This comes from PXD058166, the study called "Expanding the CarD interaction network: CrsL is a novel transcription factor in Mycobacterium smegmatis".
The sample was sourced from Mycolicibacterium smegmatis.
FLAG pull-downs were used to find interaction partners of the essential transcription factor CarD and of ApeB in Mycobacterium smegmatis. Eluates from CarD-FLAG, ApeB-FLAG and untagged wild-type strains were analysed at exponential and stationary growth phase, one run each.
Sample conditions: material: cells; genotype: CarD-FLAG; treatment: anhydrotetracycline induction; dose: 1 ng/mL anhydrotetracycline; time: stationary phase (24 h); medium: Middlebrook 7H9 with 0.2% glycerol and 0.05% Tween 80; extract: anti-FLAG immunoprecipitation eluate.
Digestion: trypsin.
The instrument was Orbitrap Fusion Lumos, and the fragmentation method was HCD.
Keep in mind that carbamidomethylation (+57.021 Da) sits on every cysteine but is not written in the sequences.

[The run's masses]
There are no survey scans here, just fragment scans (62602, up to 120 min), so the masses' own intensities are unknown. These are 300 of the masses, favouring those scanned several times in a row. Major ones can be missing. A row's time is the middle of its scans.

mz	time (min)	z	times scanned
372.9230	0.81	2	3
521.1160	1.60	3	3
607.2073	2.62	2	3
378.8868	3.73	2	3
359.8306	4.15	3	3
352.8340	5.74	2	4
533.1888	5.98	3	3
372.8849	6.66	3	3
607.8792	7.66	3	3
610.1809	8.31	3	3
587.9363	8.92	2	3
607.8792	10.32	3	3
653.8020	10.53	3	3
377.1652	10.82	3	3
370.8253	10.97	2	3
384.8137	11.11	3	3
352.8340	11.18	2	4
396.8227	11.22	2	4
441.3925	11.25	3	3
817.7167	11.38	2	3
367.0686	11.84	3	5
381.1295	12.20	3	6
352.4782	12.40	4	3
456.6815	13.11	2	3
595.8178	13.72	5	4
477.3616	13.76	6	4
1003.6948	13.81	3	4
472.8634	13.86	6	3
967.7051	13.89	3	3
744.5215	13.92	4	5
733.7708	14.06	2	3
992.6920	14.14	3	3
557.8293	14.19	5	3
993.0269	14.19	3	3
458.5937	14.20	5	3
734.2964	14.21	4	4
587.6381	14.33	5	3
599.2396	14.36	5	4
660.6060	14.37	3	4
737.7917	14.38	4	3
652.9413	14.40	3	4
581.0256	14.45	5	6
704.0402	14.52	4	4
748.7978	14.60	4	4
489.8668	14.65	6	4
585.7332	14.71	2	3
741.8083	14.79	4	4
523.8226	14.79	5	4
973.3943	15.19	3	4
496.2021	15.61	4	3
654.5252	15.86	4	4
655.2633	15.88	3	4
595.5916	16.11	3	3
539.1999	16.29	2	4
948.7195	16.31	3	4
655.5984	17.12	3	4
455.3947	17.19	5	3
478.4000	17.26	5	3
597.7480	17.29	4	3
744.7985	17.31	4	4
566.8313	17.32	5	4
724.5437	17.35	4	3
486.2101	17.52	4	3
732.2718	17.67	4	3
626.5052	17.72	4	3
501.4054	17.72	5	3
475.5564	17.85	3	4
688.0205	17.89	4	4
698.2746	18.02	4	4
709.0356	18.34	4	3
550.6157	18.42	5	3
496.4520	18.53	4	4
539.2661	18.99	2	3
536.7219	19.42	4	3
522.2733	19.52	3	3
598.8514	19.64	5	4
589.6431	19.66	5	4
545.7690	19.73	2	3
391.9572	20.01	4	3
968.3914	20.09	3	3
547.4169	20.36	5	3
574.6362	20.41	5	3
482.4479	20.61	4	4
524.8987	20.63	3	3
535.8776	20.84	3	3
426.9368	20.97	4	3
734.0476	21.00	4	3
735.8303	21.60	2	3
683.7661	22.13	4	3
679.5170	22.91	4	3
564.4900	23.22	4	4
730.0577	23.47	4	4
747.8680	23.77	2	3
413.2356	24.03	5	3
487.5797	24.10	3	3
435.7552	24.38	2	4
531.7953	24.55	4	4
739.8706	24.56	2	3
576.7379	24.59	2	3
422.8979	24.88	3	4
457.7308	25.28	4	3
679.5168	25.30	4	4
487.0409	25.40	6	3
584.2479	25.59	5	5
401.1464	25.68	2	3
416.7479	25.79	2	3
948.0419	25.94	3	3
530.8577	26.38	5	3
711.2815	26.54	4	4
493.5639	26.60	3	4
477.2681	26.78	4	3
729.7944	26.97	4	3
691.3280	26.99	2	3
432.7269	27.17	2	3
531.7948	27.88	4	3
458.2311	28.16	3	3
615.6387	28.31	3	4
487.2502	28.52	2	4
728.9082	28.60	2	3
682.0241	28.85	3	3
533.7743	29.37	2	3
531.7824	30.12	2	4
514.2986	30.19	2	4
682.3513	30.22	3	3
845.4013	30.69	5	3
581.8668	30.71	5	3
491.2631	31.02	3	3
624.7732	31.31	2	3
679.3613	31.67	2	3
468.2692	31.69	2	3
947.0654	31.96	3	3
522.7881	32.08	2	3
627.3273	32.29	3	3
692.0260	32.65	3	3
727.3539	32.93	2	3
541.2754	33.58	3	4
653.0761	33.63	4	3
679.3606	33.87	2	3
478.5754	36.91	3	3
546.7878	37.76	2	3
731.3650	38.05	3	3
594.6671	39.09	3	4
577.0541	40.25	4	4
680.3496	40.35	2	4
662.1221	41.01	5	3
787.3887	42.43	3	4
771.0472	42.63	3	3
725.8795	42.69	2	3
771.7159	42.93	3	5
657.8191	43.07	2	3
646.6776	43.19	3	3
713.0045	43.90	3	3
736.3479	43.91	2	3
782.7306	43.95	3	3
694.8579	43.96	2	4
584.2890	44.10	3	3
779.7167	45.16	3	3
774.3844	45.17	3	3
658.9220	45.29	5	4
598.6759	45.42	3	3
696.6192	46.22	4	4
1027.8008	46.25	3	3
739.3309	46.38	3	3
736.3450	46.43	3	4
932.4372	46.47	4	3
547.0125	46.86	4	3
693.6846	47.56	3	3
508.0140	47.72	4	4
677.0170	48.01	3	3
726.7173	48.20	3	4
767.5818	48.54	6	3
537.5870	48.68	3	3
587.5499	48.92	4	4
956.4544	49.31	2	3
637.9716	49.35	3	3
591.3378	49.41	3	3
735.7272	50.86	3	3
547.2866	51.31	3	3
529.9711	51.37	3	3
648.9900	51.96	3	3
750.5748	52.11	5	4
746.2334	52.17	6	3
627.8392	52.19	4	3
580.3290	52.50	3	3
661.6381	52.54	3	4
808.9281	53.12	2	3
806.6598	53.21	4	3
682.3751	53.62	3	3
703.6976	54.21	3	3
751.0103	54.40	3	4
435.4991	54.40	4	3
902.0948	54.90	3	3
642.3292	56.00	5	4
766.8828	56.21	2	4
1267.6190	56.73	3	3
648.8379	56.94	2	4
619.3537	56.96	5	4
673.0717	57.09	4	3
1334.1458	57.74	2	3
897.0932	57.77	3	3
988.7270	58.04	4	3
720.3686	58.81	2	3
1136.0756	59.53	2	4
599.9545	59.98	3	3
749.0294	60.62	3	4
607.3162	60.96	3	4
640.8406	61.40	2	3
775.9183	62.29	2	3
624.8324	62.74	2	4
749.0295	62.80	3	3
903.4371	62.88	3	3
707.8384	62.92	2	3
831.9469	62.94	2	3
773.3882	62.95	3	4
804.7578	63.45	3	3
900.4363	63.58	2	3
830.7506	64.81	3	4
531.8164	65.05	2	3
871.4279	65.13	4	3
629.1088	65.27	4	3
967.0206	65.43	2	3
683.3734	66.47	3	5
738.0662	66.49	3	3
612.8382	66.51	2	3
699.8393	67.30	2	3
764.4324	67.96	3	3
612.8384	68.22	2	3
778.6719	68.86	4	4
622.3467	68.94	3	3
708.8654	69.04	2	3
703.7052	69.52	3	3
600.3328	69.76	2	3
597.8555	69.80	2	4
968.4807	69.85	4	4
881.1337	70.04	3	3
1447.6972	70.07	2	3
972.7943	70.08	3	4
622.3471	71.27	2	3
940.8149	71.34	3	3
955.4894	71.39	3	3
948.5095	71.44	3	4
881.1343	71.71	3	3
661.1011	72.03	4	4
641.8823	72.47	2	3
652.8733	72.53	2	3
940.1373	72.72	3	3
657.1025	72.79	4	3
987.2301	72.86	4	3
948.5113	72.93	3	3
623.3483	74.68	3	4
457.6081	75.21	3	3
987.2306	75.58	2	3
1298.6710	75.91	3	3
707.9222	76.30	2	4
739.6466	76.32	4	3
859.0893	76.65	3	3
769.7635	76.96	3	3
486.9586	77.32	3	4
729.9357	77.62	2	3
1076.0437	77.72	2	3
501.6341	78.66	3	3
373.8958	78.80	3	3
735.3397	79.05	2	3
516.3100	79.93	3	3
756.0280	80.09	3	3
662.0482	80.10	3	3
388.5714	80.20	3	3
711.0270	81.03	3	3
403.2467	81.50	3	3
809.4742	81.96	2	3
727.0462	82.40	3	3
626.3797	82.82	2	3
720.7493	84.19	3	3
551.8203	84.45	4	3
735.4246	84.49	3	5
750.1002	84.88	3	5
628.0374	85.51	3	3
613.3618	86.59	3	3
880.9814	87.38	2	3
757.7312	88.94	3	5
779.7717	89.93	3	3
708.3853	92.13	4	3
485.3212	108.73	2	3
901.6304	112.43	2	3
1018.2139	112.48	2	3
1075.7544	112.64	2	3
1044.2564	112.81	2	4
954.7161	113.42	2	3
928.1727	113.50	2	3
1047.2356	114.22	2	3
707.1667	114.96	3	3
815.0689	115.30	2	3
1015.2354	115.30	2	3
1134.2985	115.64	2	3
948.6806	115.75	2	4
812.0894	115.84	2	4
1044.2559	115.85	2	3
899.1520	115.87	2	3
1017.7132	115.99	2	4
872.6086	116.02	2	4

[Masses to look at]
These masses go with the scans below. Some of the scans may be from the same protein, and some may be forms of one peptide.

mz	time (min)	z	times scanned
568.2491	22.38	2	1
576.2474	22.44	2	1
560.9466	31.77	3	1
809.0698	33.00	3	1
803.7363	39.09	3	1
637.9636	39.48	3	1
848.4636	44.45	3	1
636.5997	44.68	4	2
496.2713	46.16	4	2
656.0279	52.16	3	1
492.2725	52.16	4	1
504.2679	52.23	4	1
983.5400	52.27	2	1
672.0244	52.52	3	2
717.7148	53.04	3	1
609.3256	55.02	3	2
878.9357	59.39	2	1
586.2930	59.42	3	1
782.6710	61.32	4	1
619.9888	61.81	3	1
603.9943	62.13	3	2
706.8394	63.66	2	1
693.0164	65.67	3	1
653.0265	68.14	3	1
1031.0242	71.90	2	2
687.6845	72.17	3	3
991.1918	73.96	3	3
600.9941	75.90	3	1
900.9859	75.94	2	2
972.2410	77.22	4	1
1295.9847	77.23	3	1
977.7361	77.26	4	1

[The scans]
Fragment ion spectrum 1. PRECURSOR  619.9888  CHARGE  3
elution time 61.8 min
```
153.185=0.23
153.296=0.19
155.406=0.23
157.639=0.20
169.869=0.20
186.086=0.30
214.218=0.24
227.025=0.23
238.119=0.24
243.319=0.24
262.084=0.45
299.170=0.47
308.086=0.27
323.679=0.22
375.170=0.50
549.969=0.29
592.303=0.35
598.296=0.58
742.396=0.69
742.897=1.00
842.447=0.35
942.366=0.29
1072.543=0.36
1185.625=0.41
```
Fragment assignments: [(592.303, "y5"), (842.447, "y7"), (1072.543, "y9"), (1185.625, "y10"), (742.396, "y13++"), (262.084, "b2"), (375.170, "b3"), (299.170, "internal IGQ"), (742.897, "y13++ M+1")]
ID: M(ox)NIGQILETHLGW(diox)VAK
Confidence: 0.35

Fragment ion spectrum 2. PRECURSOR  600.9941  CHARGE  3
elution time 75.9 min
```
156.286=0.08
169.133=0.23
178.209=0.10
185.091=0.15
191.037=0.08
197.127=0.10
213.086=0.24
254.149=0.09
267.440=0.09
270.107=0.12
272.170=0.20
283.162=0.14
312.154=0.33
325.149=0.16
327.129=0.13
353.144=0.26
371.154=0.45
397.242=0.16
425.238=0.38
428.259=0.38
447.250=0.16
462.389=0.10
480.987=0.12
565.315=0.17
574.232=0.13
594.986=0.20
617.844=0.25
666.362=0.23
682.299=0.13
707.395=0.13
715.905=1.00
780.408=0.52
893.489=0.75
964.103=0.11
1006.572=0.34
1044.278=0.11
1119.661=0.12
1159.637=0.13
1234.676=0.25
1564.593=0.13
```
Fragment assignments: [(272.170, "y2"), (428.259, "y4"), (565.315, "y5"), (283.162, "y5++"), (666.362, "y6"), (780.408, "y7"), (893.489, "y8"), (447.250, "y8++"), (1006.572, "y9"), (1119.661, "y10"), (1234.676, "y11"), (617.844, "y11++"), (715.905, "y13++"), (213.086, "b2"), (270.107, "b3"), (371.154, "b4"), (682.299, "b7"), (707.395, "y13-NH3++"), (353.144, "b4-H2O"), (185.091, "a2"), (594.986, "precursor-H2O+++"), (169.133, "internal PV-CO"), (197.127, "internal PV"), (254.149, "internal GVP"), (312.154, "internal PVD"), (425.238, "internal PVDI")]
ID: PDGTPVDIILNTHGVPR
Confidence: 0.99

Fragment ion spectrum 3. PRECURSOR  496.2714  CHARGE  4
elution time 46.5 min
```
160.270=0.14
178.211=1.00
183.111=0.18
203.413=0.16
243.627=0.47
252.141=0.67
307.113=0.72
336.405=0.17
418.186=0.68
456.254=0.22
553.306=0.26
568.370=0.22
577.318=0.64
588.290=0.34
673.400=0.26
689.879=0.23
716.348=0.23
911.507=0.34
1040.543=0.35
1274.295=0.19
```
Fragment assignments: [(673.400, "y6"), (911.507, "y8"), (456.254, "y8++"), (1040.543, "y9"), (577.318, "y10++"), (418.186, "b3"), (588.290, "b5"), (716.348, "b6")]
ID: RM(ox)NIGQILETHLGWVAK
Confidence: 0.90

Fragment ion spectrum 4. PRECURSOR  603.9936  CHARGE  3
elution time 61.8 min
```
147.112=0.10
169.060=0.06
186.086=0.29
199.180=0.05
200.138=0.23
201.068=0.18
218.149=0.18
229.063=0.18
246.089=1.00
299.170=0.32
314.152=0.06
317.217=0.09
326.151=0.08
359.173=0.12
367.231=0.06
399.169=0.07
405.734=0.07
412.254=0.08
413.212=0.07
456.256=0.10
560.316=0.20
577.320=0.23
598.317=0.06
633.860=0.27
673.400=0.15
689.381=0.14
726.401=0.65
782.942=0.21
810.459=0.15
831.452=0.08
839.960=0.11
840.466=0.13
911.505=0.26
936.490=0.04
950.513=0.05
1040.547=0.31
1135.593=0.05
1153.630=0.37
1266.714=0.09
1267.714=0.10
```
Against scan 3, the neutral mass is about 172.10 Da lighter. Shared peaks include that scan's y6, y8, y8++, y9 and y10++. Shifted by that mass: scan 3's b3 to 246.089 (b2 here).
Fragment assignments: [(147.112, "y1"), (218.149, "y2"), (317.217, "y3"), (560.316, "y5"), (673.400, "y6"), (810.459, "y7"), (405.734, "y7++"), (911.505, "y8"), (456.256, "y8++"), (1040.547, "y9"), (1153.630, "y10"), (577.320, "y10++"), (1266.714, "y11"), (633.860, "y11++"), (726.401, "y13++"), (782.942, "y14++"), (839.960, "y15++"), (246.089, "b2"), (359.173, "b3"), (200.138, "y2-H2O"), (689.381, "y12-NH3++"), (831.452, "y15-NH3++"), (229.063, "b2-NH3"), (399.169, "b4-NH3"), (598.317, "precursor-NH3+++"), (186.086, "internal GQ"), (299.170, "internal IGQ"), (412.254, "internal IGQI"), (413.212, "internal NIGQ"), (840.466, "y15++ M+1"), (1267.714, "y11 M+1")]
ID: MNIGQILETHLGWVAK
Confidence: 0.99

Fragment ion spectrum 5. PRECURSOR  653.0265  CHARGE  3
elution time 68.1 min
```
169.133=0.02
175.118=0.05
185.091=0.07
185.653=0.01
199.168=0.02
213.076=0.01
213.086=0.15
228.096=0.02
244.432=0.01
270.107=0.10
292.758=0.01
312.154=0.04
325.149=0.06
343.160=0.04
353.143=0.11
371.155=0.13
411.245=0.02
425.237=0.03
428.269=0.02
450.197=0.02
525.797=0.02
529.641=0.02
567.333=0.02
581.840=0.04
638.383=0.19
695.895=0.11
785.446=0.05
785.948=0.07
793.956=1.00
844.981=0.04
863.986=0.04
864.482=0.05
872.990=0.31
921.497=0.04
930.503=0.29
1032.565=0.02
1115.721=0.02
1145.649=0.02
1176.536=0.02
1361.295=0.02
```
Compared with scan 2, the neutral mass is about 156.10 Da heavier. Shared peaks include scan 2's b2, b3 and b4. Moved by the same mass, divided by the ion's charge: that scan's y2 to 428.269 (y3 here), y11++ to 695.895 (y12++ here), y13++ to 793.956 (y14++ here).
Fragment assignments: [(175.118, "y1"), (428.269, "y3"), (581.840, "y10++"), (638.383, "y11++"), (695.895, "y12++"), (793.956, "y14++"), (872.990, "y16++"), (930.503, "y17++"), (213.086, "b2"), (270.107, "b3"), (371.155, "b4"), (411.245, "y3-NH3"), (567.333, "y5-NH3"), (1032.565, "y9-NH3"), (1145.649, "y10-NH3"), (785.446, "y14-NH3++"), (863.986, "y16-H2O++"), (864.482, "y16-NH3++"), (921.497, "y17-H2O++"), (353.143, "b4-H2O"), (450.197, "b5-H2O"), (185.091, "a2"), (343.160, "a4"), (312.154, "internal PVD"), (425.237, "internal PVDI"), (785.948, "y14-NH3++ M+1")]
ID: PDGTPVDIILNTHGVPRR
Confidence: 0.99

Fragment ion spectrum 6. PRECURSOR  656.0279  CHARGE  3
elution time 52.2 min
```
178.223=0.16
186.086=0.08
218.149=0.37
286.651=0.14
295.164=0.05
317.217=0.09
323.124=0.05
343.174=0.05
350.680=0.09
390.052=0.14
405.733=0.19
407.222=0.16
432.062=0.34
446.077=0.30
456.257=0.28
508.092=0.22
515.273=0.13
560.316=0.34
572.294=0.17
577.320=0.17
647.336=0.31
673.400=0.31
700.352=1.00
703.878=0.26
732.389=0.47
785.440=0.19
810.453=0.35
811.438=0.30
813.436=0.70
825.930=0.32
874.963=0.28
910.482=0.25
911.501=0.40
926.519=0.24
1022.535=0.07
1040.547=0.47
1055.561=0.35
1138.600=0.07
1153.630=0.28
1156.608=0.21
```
Compared with scan 3, the neutral mass is about 15.99 Da lighter. The peaks in common include that scan's y6, y8, y8++, y9 and y10++. Shifted by that mass: scan 3's b5 to 572.294, b6 to 700.352.
Fragment assignments: [(218.149, "y2"), (317.217, "y3"), (560.316, "y5"), (673.400, "y6"), (810.453, "y7"), (405.733, "y7++"), (911.501, "y8"), (456.257, "y8++"), (1040.547, "y9"), (1153.630, "y10"), (577.320, "y10++"), (515.273, "b4"), (572.294, "b5"), (286.651, "b5++"), (700.352, "b6"), (350.680, "b6++"), (813.436, "b7"), (407.222, "b7++"), (926.519, "b8"), (1055.561, "b9"), (1156.608, "b10"), (647.336, "b11++"), (703.878, "b12++"), (732.389, "b13++"), (874.963, "b15++"), (910.482, "b16++"), (1022.535, "y9-H2O"), (1138.600, "b10-H2O"), (785.440, "a7"), (186.086, "internal GQ"), (343.174, "internal GWV")]
ID: RMNIGQILETHLGWVAK
Confidence: 0.99

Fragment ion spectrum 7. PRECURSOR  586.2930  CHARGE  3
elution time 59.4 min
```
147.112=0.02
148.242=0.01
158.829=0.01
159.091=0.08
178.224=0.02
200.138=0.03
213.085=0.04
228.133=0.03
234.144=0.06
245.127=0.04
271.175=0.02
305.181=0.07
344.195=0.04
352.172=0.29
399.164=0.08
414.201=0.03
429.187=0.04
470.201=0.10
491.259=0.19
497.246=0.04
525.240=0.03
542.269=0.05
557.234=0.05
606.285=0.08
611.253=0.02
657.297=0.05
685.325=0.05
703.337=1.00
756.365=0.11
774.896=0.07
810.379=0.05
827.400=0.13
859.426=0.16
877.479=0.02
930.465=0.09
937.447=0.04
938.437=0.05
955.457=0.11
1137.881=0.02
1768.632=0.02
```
Fragment assignments: [(147.112, "y1"), (234.144, "y2"), (305.181, "y3"), (491.259, "y4"), (606.285, "y5"), (703.337, "y6"), (352.172, "y6++"), (859.426, "y8"), (930.465, "y9"), (429.187, "b4"), (542.269, "b5"), (657.297, "b6"), (756.365, "b7"), (827.400, "b8"), (955.457, "b10"), (685.325, "y6-H2O"), (525.240, "b5-NH3"), (810.379, "b8-NH3"), (937.447, "b10-H2O"), (938.437, "b10-NH3"), (200.138, "internal NI-CO"), (213.085, "internal PD"), (228.133, "internal NI"), (399.164, "internal PDW"), (470.201, "internal PDWA"), (557.234, "internal PDWAS"), (159.091, "imm W")]
ID: AGWNIDVAAGVPDWASK
Confidence: 0.99

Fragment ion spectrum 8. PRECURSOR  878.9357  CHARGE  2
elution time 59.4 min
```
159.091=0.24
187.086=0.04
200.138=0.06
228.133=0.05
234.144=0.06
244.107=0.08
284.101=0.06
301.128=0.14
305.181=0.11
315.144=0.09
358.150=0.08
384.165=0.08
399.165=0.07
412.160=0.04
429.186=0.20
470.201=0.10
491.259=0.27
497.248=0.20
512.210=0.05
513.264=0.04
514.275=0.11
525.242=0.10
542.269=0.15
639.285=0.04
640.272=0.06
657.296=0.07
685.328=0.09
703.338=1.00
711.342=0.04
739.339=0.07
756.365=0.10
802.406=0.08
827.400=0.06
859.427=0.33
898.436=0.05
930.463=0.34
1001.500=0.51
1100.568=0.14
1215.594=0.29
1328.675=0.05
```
Same neutral mass as scan 7, in a different charge state and at about the same time. Shared peaks include that scan's b7, b8, y2, y3, y4, y6, y8 and y9.
Fragment assignments: [(234.144, "y2"), (305.181, "y3"), (491.259, "y4"), (703.338, "y6"), (802.406, "y7"), (859.427, "y8"), (930.463, "y9"), (1001.500, "y10"), (1100.568, "y11"), (1215.594, "y12"), (1328.675, "y13"), (315.144, "b3"), (429.186, "b4"), (542.269, "b5"), (657.296, "b6"), (756.365, "b7"), (827.400, "b8"), (898.436, "b9"), (685.328, "y6-H2O"), (412.160, "b4-NH3"), (525.242, "b5-NH3"), (639.285, "b6-H2O"), (640.272, "b6-NH3"), (739.339, "b7-NH3"), (514.275, "a5"), (200.138, "internal NI-CO"), (228.133, "internal NI"), (244.107, "internal GW"), (301.128, "internal WN"), (358.150, "internal GWN"), (399.165, "internal PDW"), (470.201, "internal PDWA"), (159.091, "imm W")]
ID: AGWNIDVAAGVPDWASK
Confidence: 0.99

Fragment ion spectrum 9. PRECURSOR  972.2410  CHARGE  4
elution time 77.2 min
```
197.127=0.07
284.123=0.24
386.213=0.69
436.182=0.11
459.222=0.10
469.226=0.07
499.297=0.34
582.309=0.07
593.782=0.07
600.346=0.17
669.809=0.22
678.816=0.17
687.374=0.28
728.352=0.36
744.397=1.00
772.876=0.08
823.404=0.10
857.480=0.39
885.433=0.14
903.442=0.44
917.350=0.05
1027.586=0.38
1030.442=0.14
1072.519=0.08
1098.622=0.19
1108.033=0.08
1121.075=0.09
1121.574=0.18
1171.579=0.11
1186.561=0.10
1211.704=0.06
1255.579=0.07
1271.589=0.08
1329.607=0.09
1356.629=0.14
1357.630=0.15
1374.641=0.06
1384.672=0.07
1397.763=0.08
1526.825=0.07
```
Fragment assignments: [(386.213, "y3"), (499.297, "y4"), (600.346, "y5"), (687.374, "y6"), (744.397, "y7"), (857.480, "y8"), (1027.586, "y10"), (1098.622, "y11"), (1211.704, "y12"), (1397.763, "y14"), (1526.825, "y15"), (1121.075, "y22++"), (469.226, "b4"), (582.309, "b5"), (903.442, "b8"), (1186.561, "b11"), (1374.641, "b13"), (885.433, "b8-H2O"), (1255.579, "b12-H2O"), (1356.629, "b13-H2O"), (197.127, "internal PV"), (284.123, "internal PAD"), (459.222, "internal PVFD"), (1121.574, "y22++ M+1"), (1357.630, "b13-H2O M+1")]
ID: LPEELYSAPADSTVATPVFDGAQEGELAGLLGSTLPNR
Confidence: 0.90

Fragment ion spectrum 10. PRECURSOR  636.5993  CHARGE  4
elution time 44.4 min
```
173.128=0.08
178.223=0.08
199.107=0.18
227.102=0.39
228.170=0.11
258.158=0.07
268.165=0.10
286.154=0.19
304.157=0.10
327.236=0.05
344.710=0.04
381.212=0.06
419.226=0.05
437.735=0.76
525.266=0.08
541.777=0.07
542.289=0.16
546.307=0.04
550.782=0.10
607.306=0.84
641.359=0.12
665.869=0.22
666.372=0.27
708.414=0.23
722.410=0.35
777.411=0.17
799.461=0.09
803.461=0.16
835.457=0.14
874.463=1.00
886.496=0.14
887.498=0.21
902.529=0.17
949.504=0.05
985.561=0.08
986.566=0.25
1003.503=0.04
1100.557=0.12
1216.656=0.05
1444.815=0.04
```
Fragment assignments: [(381.212, "y3"), (607.306, "y5"), (304.157, "y5++"), (777.411, "y7"), (874.463, "y8"), (437.735, "y8++"), (1003.503, "y9"), (1100.557, "y10"), (550.782, "y10++"), (228.170, "b2"), (327.236, "b3"), (803.461, "b7"), (902.529, "b8"), (665.869, "b12++"), (722.410, "b13++"), (835.457, "b15++"), (541.777, "y10-H2O++"), (199.107, "internal PE-CO"), (227.102, "internal PE"), (268.165, "internal PGI"), (666.372, "b12++ M+1")]
ID: VKVYEAIVKGENIPEPGIPESFK
Confidence: 0.99

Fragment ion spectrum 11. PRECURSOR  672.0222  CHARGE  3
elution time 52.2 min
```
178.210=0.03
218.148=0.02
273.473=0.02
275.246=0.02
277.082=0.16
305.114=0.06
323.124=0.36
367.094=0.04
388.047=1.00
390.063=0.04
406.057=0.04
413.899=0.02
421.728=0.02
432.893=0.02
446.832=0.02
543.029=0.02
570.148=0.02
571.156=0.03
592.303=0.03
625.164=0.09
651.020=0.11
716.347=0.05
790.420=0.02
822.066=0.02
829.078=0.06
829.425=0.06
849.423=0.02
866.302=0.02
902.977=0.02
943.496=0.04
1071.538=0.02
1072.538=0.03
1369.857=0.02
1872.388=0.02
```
Fragment assignments: [(218.148, "y2"), (592.303, "y5"), (421.728, "y7++"), (943.496, "y8"), (1072.538, "y9"), (716.347, "b6"), (829.425, "b7"), (849.423, "b14++"), (790.420, "y14-NH3++")]
ID: RM(ox)NIGQILETHLGW(diox)VAK
Confidence: 0.40

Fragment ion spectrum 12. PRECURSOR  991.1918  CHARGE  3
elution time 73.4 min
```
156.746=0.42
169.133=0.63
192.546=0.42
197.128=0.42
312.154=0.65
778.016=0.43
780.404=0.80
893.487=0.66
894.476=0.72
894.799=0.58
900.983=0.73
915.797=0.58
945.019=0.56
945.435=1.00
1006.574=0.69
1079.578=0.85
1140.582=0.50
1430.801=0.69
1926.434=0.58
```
Relative to scan 2, the neutral mass is about 1170.59 Da heavier. Recurring here: scan 2's y7, y8 and y9.
Fragment assignments: [(780.404, "y7"), (893.487, "y8"), (1006.574, "y9"), (1430.801, "y13"), (900.983, "y17++"), (1079.578, "y20++"), (915.797, "y25+++"), (312.154, "internal PVD")]
ID: ILPVEDM(ox)PFLPDGTPVDIILNTHGVPR
Confidence: 0.60

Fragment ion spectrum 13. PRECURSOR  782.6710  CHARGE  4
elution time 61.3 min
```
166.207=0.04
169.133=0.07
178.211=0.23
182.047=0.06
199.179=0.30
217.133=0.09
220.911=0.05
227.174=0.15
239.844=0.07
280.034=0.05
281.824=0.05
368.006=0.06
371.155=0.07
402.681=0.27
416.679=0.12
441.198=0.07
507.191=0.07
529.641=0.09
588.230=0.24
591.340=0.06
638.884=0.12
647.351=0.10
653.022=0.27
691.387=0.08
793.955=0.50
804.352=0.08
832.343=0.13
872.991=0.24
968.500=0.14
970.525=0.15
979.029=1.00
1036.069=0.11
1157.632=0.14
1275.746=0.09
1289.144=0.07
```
Fragment assignments: [(793.955, "y14++"), (529.641, "y14+++"), (872.991, "y16++"), (979.029, "y18++"), (653.022, "y18+++"), (1157.632, "y21++"), (227.174, "b2"), (970.525, "y18-NH3++"), (199.179, "a2"), (371.155, "internal PDGT"), (441.198, "internal PVED"), (507.191, "internal DM(ox)PF"), (588.230, "internal PVEDM(ox)")]
ID: ILPVEDM(ox)PFLPDGTPVDIILNTHGVPRR
Confidence: 0.60

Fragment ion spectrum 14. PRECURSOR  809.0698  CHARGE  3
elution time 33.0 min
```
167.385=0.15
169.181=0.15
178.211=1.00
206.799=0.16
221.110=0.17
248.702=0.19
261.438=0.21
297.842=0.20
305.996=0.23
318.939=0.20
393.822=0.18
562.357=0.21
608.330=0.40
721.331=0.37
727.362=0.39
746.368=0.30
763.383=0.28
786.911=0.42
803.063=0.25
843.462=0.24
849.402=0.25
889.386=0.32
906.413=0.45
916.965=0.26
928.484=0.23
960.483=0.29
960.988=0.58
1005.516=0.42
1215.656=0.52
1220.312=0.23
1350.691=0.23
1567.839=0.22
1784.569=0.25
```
Fragment assignments: [(763.383, "y7"), (1005.516, "y10"), (1215.656, "y12"), (608.330, "y12++"), (786.911, "y15++"), (843.462, "y16++"), (916.965, "y17++"), (960.483, "y18++"), (727.362, "y20+++"), (746.368, "y21+++"), (928.484, "y18-CH4SO++"), (803.063, "precursor-H2O+++"), (960.988, "y18++ M+1")]
ID: STGPYSM(ox)ITQQPLGGKAQFGGQR
Confidence: 0.90

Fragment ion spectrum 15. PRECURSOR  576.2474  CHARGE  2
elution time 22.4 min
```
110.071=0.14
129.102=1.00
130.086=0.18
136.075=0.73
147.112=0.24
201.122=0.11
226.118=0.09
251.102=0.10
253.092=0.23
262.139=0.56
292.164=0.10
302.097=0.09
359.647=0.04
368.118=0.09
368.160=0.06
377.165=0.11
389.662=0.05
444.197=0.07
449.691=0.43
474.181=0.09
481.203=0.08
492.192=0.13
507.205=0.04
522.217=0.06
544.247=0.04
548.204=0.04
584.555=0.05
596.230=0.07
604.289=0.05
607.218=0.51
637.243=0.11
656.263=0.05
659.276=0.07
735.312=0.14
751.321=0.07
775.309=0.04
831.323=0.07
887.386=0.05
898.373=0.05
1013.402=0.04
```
Fragment assignments: [(147.112, "y1"), (604.289, "y6"), (751.321, "y7"), (302.097, "b3"), (548.204, "b5"), (129.102, "y1-H2O"), (130.086, "y1-NH3"), (544.247, "precursor-CH4SO++")]
ID: DGEVM(ox)VDADGK
Confidence: 0.90

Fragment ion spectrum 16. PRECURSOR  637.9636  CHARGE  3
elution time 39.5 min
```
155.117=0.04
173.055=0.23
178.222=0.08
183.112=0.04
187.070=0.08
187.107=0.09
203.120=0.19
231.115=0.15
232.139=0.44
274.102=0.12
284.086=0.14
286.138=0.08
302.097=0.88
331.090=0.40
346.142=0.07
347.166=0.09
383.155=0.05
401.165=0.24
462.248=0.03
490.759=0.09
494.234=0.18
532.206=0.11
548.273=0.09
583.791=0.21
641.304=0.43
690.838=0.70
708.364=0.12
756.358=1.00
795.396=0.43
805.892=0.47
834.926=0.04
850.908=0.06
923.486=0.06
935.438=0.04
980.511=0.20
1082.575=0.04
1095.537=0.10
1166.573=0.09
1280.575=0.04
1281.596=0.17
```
Fragment assignments: [(232.139, "y2"), (347.166, "y3"), (494.234, "y4"), (708.364, "y6"), (795.396, "y7"), (923.486, "y8"), (462.248, "y8++"), (980.511, "y9"), (490.759, "y9++"), (1095.537, "y10"), (548.273, "y10++"), (1166.573, "y11"), (583.791, "y11++"), (1281.596, "y12"), (641.304, "y12++"), (690.838, "y13++"), (756.358, "y14++"), (805.892, "y15++"), (173.055, "b2"), (302.097, "b3"), (401.165, "b4"), (532.206, "b5"), (284.086, "b3-H2O"), (383.155, "b4-H2O"), (274.102, "a3"), (187.070, "internal GE"), (203.120, "internal VM-CO"), (231.115, "internal VM"), (286.138, "internal GEV"), (346.142, "internal MVD")]
ID: DGEVMVDADGKSTLFDGR
Confidence: 0.99

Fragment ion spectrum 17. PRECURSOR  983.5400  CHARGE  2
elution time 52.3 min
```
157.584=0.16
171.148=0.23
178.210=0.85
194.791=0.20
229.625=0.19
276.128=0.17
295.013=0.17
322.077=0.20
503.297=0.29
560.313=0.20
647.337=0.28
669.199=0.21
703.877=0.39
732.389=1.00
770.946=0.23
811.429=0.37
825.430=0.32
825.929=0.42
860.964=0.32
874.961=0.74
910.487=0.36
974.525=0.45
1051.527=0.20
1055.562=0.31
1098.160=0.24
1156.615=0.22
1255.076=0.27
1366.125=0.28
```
Same neutral mass as scan 6, in a different charge state and at about the same time. Recurring here: scan 6's b9, b10, b11++, b12++, b13++, b15++, b16++ and y5.
Fragment assignments: [(503.297, "y4"), (560.313, "y5"), (1055.562, "b9"), (1156.615, "b10"), (647.337, "b11++"), (703.877, "b12++"), (732.389, "b13++"), (825.430, "b14++"), (874.961, "b15++"), (910.487, "b16++"), (974.525, "precursor-H2O++"), (825.929, "b14++ M+1")]
ID: RMNIGQILETHLGWVAK
Confidence: 0.99

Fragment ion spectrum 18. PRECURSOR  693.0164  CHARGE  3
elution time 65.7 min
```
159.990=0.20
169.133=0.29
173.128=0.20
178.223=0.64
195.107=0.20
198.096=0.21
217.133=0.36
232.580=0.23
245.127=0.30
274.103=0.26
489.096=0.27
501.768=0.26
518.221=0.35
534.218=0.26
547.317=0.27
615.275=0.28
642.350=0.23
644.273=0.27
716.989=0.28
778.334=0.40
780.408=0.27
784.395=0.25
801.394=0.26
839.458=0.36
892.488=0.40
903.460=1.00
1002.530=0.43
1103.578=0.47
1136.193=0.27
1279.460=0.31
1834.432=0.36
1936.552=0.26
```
Fragment assignments: [(903.460, "y7"), (1002.530, "y8"), (501.768, "y8++"), (1103.578, "y9"), (780.408, "y13++"), (274.103, "b3"), (518.221, "b5"), (615.275, "b6"), (778.334, "b7"), (839.458, "y7-CH4SO")]
ID: SGEPFPYPVTVGYM(ox)YILK
Confidence: 0.90

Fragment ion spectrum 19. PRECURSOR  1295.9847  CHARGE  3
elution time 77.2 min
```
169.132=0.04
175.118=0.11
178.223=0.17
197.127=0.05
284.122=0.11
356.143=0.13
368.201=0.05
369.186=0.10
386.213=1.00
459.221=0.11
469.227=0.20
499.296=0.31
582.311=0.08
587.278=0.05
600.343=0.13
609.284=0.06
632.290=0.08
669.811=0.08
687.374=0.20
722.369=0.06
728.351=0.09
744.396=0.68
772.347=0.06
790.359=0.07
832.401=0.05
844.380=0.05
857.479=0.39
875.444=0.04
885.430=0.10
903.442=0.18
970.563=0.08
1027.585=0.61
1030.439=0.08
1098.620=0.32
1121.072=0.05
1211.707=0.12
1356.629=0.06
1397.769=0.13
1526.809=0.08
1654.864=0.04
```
Same neutral mass as scan 9, in a different charge state and at about the same time. Recurring here: that scan's y7, y8, y10, y11, y12, y14, y15 and y22++.
Fragment assignments: [(175.118, "y1"), (386.213, "y3"), (499.296, "y4"), (600.343, "y5"), (687.374, "y6"), (744.396, "y7"), (857.479, "y8"), (970.563, "y9"), (1027.585, "y10"), (1098.620, "y11"), (1211.707, "y12"), (1397.769, "y14"), (1526.809, "y15"), (1654.864, "y16"), (1121.072, "y22++"), (469.227, "b4"), (582.311, "b5"), (832.401, "b7"), (903.442, "b8"), (368.201, "y3-H2O"), (369.186, "y3-NH3"), (885.430, "b8-H2O"), (1356.629, "b13-H2O"), (875.444, "a8"), (169.132, "internal PV-CO"), (197.127, "internal PV"), (284.122, "internal PAD"), (356.143, "internal PEE"), (459.221, "internal PVFD"), (587.278, "internal PVFDGA"), (632.290, "internal PEELY")]
ID: LPEELYSAPADSTVATPVFDGAQEGELAGLLGSTLPNR
Confidence: 0.99

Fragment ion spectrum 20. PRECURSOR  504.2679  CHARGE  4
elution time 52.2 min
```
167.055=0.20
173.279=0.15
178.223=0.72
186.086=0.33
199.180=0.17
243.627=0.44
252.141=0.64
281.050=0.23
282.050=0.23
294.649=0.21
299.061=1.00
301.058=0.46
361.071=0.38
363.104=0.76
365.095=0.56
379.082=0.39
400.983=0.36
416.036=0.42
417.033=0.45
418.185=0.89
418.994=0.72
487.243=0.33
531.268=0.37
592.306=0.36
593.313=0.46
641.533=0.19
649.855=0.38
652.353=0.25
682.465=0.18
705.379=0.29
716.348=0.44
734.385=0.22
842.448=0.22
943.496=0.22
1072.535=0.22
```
Against scan 3, this peptide measures about 31.99 Da heavier. Shared peaks include that scan's b3 and b6. Shifted by that mass, divided by the ion's charge: that scan's y8 to 943.496, y9 to 1072.535, y10++ to 593.313.
Fragment assignments: [(592.306, "y5"), (842.448, "y7"), (943.496, "y8"), (1072.535, "y9"), (593.313, "y10++"), (649.855, "y11++"), (418.185, "b3"), (531.268, "b4"), (294.649, "b5++"), (716.348, "b6"), (652.353, "b6-CH4SO")]
ID: RM(ox)NIGQILETHLGW(diox)VAK
Confidence: 0.85

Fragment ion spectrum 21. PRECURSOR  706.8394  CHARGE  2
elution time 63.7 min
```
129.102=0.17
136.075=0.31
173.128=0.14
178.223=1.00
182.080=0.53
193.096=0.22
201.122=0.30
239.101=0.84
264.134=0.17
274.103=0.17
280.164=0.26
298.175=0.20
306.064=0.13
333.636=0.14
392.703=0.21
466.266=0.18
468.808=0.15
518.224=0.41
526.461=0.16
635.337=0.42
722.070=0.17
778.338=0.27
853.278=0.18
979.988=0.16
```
Against scan 18, this peptide measures about 664.36 Da lighter. Shared peaks include scan 18's b3, b5 and b7. Shifted by that mass: that scan's y7 to 239.101 (y2 here).
Fragment assignments: [(182.080, "y1"), (239.101, "y2"), (635.337, "y6"), (274.103, "b3"), (518.224, "b5"), (778.338, "b7"), (173.128, "internal VT-CO"), (201.122, "internal VT"), (280.164, "internal PVT-H2O"), (298.175, "internal PVT"), (136.075, "imm Y")]
ID: SGEPFPYPVTVGY
Confidence: 0.90

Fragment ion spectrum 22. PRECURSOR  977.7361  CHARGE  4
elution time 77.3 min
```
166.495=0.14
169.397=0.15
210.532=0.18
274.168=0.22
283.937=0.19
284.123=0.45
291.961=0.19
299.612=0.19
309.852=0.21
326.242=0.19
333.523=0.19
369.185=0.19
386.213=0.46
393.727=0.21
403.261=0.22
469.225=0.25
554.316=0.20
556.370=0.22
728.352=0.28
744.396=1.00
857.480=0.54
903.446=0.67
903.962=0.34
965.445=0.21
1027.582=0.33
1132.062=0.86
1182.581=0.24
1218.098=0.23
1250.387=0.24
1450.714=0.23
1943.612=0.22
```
Fragment assignments: [(386.213, "y3"), (744.396, "y7"), (857.480, "y8"), (1027.582, "y10"), (1132.062, "y22++"), (1182.581, "y23++"), (1218.098, "y24++"), (469.225, "b4"), (903.446, "b8"), (369.185, "y3-NH3"), (284.123, "internal PAD")]
ID: LPEELYSAPADSTVATPVFDGAQEGELAGLLGSTLPNR, carrying a sodium ion in place of a proton (+21.982 Da) at an undetermined site
Confidence: 0.40

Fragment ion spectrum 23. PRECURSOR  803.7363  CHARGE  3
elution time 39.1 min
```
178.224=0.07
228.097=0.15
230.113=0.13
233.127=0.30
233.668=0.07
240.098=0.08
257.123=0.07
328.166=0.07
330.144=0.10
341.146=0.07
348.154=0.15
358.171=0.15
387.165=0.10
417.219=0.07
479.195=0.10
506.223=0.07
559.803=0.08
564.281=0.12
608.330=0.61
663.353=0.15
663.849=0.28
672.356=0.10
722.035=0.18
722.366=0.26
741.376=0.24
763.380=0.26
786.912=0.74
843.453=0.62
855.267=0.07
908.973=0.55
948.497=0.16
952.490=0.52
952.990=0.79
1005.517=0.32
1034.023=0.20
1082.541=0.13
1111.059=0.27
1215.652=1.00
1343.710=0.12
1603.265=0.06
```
Relative to scan 14, the neutral mass is about 16.00 Da lighter. Recurring here: that scan's y7, y10, y12, y12++, y15++ and y16++. Moved by the same mass, divided by the ion's charge: scan 14's y17++ to 908.973, y18++ to 952.490, y20+++ to 722.035.
Fragment assignments: [(417.219, "y4"), (564.281, "y5"), (763.380, "y7"), (948.497, "y9"), (1005.517, "y10"), (559.803, "y11++"), (1215.652, "y12"), (608.330, "y12++"), (1343.710, "y13"), (672.356, "y13++"), (786.912, "y15++"), (843.453, "y16++"), (908.973, "y17++"), (952.490, "y18++"), (1034.023, "y19++"), (1082.541, "y20++"), (722.035, "y20+++"), (1111.059, "y21++"), (506.223, "b5"), (663.849, "y13-NH3++"), (228.097, "b3-H2O"), (230.113, "internal TQ"), (257.123, "internal QQ"), (330.144, "internal PYS-H2O"), (348.154, "internal PYS"), (358.171, "internal TQQ"), (479.195, "internal PYSM"), (722.366, "y20+++ M+1"), (952.990, "y18++ M+1")]
ID: STGPYSMITQQPLGGKAQFGGQR
Confidence: 0.99

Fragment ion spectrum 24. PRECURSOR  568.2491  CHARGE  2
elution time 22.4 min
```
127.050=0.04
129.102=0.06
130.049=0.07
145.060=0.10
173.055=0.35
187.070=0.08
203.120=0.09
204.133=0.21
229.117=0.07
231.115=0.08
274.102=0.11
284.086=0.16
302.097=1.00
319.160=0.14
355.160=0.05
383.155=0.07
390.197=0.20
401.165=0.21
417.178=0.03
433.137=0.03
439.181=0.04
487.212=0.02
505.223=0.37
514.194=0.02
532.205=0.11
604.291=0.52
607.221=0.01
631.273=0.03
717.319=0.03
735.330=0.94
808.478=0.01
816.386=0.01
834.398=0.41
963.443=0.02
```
Compared with scan 15, this peptide measures about 16.00 Da lighter. Shared peaks include that scan's b3 and y6. Moved by the same mass: that scan's b5 to 532.205, y7 to 735.330.
Fragment assignments: [(204.133, "y2"), (319.160, "y3"), (390.197, "y4"), (505.223, "y5"), (604.291, "y6"), (735.330, "y7"), (834.398, "y8"), (963.443, "y9"), (173.055, "b2"), (302.097, "b3"), (401.165, "b4"), (532.205, "b5"), (631.273, "b6"), (129.102, "y1-H2O"), (487.212, "y5-H2O"), (717.319, "y7-H2O"), (816.386, "y8-H2O"), (284.086, "b3-H2O"), (383.155, "b4-H2O"), (514.194, "b5-H2O"), (145.060, "a2"), (274.102, "a3"), (187.070, "internal GE"), (203.120, "internal VM-CO"), (229.117, "internal EV"), (231.115, "internal VM"), (417.178, "internal GEVM")]
ID: DGEVMVDADGK
Confidence: 0.99

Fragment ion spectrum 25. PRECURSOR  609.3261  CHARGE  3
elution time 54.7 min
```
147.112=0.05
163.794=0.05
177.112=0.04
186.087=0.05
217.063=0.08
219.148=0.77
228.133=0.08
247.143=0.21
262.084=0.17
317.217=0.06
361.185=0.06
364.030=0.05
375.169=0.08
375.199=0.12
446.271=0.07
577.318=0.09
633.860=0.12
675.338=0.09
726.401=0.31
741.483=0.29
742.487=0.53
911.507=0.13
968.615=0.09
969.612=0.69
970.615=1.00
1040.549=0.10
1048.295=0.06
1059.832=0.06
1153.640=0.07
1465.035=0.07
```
Against scan 4, this peptide measures about 16.00 Da heavier. Shared peaks include scan 4's y1, y3, y8, y9, y10, y10++, y11++ and y13++. Shifted by that mass: that scan's b2 to 262.084, b3 to 375.169.
Fragment assignments: [(147.112, "y1"), (317.217, "y3"), (911.507, "y8"), (1040.549, "y9"), (1153.640, "y10"), (577.318, "y10++"), (633.860, "y11++"), (726.401, "y13++"), (262.084, "b2"), (375.169, "b3")]
ID: M(ox)NIGQILETHLGWVAK
Confidence: 0.99

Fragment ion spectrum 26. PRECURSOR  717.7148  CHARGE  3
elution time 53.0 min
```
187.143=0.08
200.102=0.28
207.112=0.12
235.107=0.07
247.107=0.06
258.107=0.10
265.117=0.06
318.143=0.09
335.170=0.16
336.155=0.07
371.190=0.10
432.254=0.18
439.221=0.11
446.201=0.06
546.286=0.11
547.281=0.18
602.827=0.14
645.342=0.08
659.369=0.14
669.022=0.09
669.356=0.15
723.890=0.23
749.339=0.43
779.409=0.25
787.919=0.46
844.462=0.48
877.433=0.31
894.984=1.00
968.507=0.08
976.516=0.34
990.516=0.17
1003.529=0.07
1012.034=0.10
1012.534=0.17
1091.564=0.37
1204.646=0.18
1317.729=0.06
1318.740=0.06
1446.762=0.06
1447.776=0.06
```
Fragment assignments: [(432.254, "y4"), (547.281, "y5"), (749.339, "y7"), (877.433, "y8"), (439.221, "y8++"), (990.516, "y9"), (1091.564, "y10"), (546.286, "y10++"), (1204.646, "y11"), (602.827, "y11++"), (1317.729, "y12"), (659.369, "y12++"), (1446.762, "y13"), (723.890, "y13++"), (787.919, "y14++"), (844.462, "y15++"), (894.984, "y16++"), (976.516, "y17++"), (1012.034, "y18++"), (200.102, "b3"), (779.409, "y14-NH3++"), (1003.529, "y18-NH3++"), (446.201, "b5-H2O"), (207.112, "internal AY-CO"), (235.107, "internal AY"), (247.107, "internal YT-H2O"), (258.107, "internal QE"), (265.117, "internal YT"), (318.143, "internal AYT-H2O"), (336.155, "internal AYT"), (371.190, "internal LQE"), (1012.534, "y18++ M+1"), (1318.740, "y12 M+1"), (1447.776, "y13 M+1")]
ID: GAAYTLQELLTIKSDDTVGR
Confidence: 0.99

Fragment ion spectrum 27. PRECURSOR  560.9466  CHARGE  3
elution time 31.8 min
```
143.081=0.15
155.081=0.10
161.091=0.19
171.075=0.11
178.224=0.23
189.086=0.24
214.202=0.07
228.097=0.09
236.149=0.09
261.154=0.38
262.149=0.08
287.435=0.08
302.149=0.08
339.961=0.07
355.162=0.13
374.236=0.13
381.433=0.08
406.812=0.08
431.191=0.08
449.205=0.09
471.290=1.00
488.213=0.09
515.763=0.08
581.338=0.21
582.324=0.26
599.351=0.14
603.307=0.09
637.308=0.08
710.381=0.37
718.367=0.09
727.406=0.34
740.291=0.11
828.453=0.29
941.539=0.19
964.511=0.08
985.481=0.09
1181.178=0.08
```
Compared with scan 14, this peptide measures about 744.37 Da lighter. Moved by the same mass, divided by the ion's charge: that scan's y10 to 261.154 (y3 here), y12 to 471.290 (y5 here), y12++ to 236.149 (y5++ here).
Fragment assignments: [(261.154, "y3"), (374.236, "y4"), (471.290, "y5"), (236.149, "y5++"), (599.351, "y6"), (727.406, "y7"), (828.453, "y8"), (941.539, "y9"), (718.367, "y13++"), (189.086, "b2"), (740.291, "b7"), (582.324, "y6-NH3"), (710.381, "y7-NH3"), (171.075, "b2-H2O"), (228.097, "b3-H2O"), (488.213, "b5-H2O"), (161.091, "a2"), (155.081, "internal GP"), (449.205, "internal SM(ox)IT")]
ID: STGPYSM(ox)ITQQPLGGK
Confidence: 0.99

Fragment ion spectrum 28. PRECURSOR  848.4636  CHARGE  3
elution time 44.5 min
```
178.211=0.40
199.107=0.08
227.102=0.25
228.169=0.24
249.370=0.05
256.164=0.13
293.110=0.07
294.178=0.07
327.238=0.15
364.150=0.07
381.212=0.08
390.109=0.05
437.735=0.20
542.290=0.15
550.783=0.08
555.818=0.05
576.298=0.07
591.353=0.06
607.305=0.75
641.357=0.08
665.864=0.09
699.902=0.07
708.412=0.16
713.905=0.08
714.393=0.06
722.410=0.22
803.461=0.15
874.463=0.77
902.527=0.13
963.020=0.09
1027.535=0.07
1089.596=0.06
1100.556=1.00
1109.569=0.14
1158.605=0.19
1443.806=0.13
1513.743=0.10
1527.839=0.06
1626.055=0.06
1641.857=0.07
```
The same neutral mass as scan 10, in a different charge state and at about the same time. Shared peaks include that scan's b12++, b13++, y3, y5, y8, y8++, y10 and y10++.
Fragment assignments: [(294.178, "y2"), (381.212, "y3"), (607.305, "y5"), (874.463, "y8"), (437.735, "y8++"), (1100.556, "y10"), (550.783, "y10++"), (1513.743, "y14"), (963.020, "y18++"), (1027.535, "y19++"), (1158.605, "y21++"), (228.169, "b2"), (327.238, "b3"), (803.461, "b7"), (902.527, "b8"), (665.864, "b12++"), (1443.806, "b13"), (722.410, "b13++"), (713.905, "b13-NH3++"), (199.107, "internal PE-CO"), (227.102, "internal PE"), (293.110, "internal YE"), (364.150, "internal YEA")]
ID: VKVYEAIVKGENIPEPGIPESFK
Confidence: 0.99

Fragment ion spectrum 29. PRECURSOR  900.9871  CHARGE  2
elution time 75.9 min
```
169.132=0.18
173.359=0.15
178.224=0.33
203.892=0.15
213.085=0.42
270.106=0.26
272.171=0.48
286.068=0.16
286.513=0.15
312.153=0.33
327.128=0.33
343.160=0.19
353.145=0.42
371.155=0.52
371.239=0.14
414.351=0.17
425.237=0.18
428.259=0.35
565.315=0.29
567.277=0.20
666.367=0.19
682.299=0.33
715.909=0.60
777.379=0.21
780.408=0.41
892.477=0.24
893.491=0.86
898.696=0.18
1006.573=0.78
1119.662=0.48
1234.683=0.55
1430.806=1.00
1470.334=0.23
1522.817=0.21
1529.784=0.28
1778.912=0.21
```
The same neutral mass as scan 2, at another charge and at about the same time. Shared peaks include that scan's y5, y6, y7, y8, y9, y10, y11 and y13++.
Fragment assignments: [(272.171, "y2"), (371.239, "y3"), (428.259, "y4"), (565.315, "y5"), (666.367, "y6"), (780.408, "y7"), (893.491, "y8"), (1006.573, "y9"), (1119.662, "y10"), (1234.683, "y11"), (1430.806, "y13"), (715.909, "y13++"), (213.085, "b2"), (270.106, "b3"), (371.155, "b4"), (567.277, "b6"), (682.299, "b7"), (1529.784, "b15"), (353.145, "b4-H2O"), (777.379, "b8-H2O"), (343.160, "a4"), (892.477, "precursor-NH3++"), (312.153, "internal PVD"), (425.237, "internal PVDI")]
ID: PDGTPVDIILNTHGVPR
Confidence: 0.99

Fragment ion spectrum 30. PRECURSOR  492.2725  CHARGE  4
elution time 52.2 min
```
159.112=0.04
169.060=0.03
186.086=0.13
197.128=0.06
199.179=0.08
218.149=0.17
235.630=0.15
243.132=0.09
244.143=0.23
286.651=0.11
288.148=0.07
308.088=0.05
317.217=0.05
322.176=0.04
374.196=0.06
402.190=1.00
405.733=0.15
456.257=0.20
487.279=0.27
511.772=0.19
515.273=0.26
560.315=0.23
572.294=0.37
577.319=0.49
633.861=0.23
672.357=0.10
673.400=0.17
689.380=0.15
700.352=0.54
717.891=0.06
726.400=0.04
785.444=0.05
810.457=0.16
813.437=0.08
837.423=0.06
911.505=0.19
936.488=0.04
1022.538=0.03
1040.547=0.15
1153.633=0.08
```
Same neutral mass as scan 6, at another charge and at about the same time. The peaks in common include scan 6's y6, y7, y7++, y8, y8++, y9, y10 and y10++.
Fragment assignments: [(218.149, "y2"), (317.217, "y3"), (159.112, "y3++"), (560.315, "y5"), (673.400, "y6"), (810.457, "y7"), (405.733, "y7++"), (911.505, "y8"), (456.257, "y8++"), (1040.547, "y9"), (1153.633, "y10"), (577.319, "y10++"), (633.861, "y11++"), (726.400, "y13++"), (288.148, "b2"), (402.190, "b3"), (515.273, "b4"), (572.294, "b5"), (286.651, "b5++"), (700.352, "b6"), (813.437, "b7"), (1022.538, "y9-H2O"), (511.772, "y9-H2O++"), (689.380, "y12-NH3++"), (717.891, "y13-NH3++"), (374.196, "a3"), (487.279, "a4"), (672.357, "a6"), (785.444, "a7"), (186.086, "internal GQ"), (243.132, "internal LE")]
ID: RMNIGQILETHLGWVAK
Confidence: 0.99

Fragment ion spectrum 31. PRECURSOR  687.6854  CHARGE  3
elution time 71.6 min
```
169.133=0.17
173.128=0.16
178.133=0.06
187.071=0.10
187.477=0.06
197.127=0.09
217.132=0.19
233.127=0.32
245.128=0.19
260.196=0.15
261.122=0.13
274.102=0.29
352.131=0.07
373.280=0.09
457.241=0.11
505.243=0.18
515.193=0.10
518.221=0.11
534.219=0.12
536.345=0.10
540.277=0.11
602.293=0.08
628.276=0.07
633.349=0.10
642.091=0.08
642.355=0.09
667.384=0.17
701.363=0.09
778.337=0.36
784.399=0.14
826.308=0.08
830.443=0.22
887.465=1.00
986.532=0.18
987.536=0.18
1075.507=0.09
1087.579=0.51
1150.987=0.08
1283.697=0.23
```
Against scan 18, the neutral mass is about 15.99 Da lighter. The peaks in common include scan 18's b3, b5 and b7. Moved by the same mass: that scan's y7 to 887.465, y8 to 986.532, y9 to 1087.579.
Fragment assignments: [(260.196, "y2"), (373.280, "y3"), (536.345, "y4"), (667.384, "y5"), (830.443, "y6"), (887.465, "y7"), (986.532, "y8"), (1087.579, "y9"), (1283.697, "y11"), (642.355, "y11++"), (274.102, "b3"), (518.221, "b5"), (778.337, "b7"), (1075.507, "b10"), (633.349, "y11-H2O++"), (169.133, "internal PV-CO"), (187.071, "internal GE"), (197.127, "internal PV"), (217.132, "internal PF-CO"), (233.127, "internal PY-CO"), (245.128, "internal PF"), (261.122, "internal PY"), (352.131, "internal GYM"), (457.241, "internal PYPV"), (505.243, "internal PFPY"), (515.193, "internal GYMY"), (602.293, "internal PFPYP"), (701.363, "internal PFPYPV"), (987.536, "y8 M+1")]
ID: SGEPFPYPVTVGYMYILK
Confidence: 0.99

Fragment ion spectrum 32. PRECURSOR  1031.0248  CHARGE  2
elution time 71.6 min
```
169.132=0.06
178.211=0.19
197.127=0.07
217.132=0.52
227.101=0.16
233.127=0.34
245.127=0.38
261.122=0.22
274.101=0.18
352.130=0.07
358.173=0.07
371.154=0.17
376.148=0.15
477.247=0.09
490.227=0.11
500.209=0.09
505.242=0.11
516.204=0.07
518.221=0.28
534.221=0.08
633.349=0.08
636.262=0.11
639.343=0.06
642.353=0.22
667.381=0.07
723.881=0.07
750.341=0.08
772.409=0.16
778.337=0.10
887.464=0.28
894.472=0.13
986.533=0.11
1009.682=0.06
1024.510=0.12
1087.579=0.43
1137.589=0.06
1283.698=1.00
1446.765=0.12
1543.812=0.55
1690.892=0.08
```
Same neutral mass as scan 31, in a different charge state and at about the same time. The peaks in common include that scan's b5, b7, y5, y7, y8, y9, y11 and y11++.
Fragment assignments: [(667.381, "y5"), (887.464, "y7"), (986.533, "y8"), (1087.579, "y9"), (1283.698, "y11"), (642.353, "y11++"), (1446.765, "y12"), (723.881, "y12++"), (1543.812, "y13"), (772.409, "y13++"), (1690.892, "y14"), (894.472, "y15++"), (274.101, "b3"), (371.154, "b4"), (518.221, "b5"), (778.337, "b7"), (633.349, "y11-H2O++"), (500.209, "b5-H2O"), (490.227, "a5"), (750.341, "a7"), (169.132, "internal PV-CO"), (197.127, "internal PV"), (217.132, "internal PF-CO"), (227.101, "internal EP"), (233.127, "internal PY-CO"), (245.127, "internal PF"), (261.122, "internal PY"), (352.130, "internal GYM"), (358.173, "internal PYP"), (505.242, "internal PFPY")]
ID: SGEPFPYPVTVGYMYILK
Confidence: 0.99

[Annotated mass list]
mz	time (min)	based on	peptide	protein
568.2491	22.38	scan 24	DGEVMVDADGK	rpoB
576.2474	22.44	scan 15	DGEVM(ox)VDADGK	rpoB
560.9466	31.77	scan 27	STGPYSM(ox)ITQQPLGGK	rpoB
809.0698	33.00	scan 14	STGPYSM(ox)ITQQPLGGKAQFGGQR	rpoB
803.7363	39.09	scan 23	STGPYSMITQQPLGGKAQFGGQR	rpoB
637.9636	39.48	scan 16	DGEVMVDADGKSTLFDGR	rpoB
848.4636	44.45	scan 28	VKVYEAIVKGENIPEPGIPESFK	rpoB
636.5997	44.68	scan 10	VKVYEAIVKGENIPEPGIPESFK	rpoB
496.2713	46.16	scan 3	RM(ox)NIGQILETHLGWVAK	rpoB
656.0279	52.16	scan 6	RMNIGQILETHLGWVAK	rpoB
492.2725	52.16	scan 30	RMNIGQILETHLGWVAK	rpoB
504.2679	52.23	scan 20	RM(ox)NIGQILETHLGW(diox)VAK	rpoB
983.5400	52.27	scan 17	RMNIGQILETHLGWVAK	rpoB
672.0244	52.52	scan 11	RM(ox)NIGQILETHLGW(diox)VAK (only a guess)	rpoB, if the peptide is right
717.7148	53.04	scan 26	GAAYTLQELLTIKSDDTVGR	rpoB
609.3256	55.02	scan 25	M(ox)NIGQILETHLGWVAK	rpoB
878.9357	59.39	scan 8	AGWNIDVAAGVPDWASK	rpoB
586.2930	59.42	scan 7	AGWNIDVAAGVPDWASK	rpoB
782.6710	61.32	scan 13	ILPVEDM(ox)PFLPDGTPVDIILNTHGVPRR (uncertain)	rpoB, if the peptide is right
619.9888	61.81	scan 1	M(ox)NIGQILETHLGW(diox)VAK (only a guess)	rpoB, if the peptide is right
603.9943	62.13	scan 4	MNIGQILETHLGWVAK	rpoB
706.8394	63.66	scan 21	SGEPFPYPVTVGY	rpoB
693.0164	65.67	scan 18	SGEPFPYPVTVGYM(ox)YILK	rpoB
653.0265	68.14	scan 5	PDGTPVDIILNTHGVPRR	rpoB
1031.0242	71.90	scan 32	SGEPFPYPVTVGYMYILK	rpoB
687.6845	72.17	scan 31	SGEPFPYPVTVGYMYILK	rpoB
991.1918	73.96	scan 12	ILPVEDM(ox)PFLPDGTPVDIILNTHGVPR (uncertain)	rpoB, if the peptide is right
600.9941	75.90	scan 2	PDGTPVDIILNTHGVPR	rpoB
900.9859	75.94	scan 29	PDGTPVDIILNTHGVPR	rpoB
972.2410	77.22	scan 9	LPEELYSAPADSTVATPVFDGAQEGELAGLLGSTLPNR	rpoB
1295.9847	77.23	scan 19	LPEELYSAPADSTVATPVFDGAQEGELAGLLGSTLPNR	rpoB
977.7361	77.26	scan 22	LPEELYSAPADSTVATPVFDGAQEGELAGLLGSTLPNR + a sodium ion in place of a proton (+21.982 Da) (site open) (only a guess)	rpoB, if the peptide is right

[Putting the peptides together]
- Scans 2, 3, 4, 5, 6, 7, 8, 9, 10, 14, 15, 16, 17, 18, 19, 20, 21, 23, 24, 25, 26, 27, 28, 29, 30, 31 and 32: 14 peptides of DNA-directed RNA polymerase subunit beta (rpoB, P60281). These scans cover residues 899-1023, 1036-1058 and 1071-1113 of its 1169 residues. Scans 1, 11, 12, 13 and 22 may belong here too.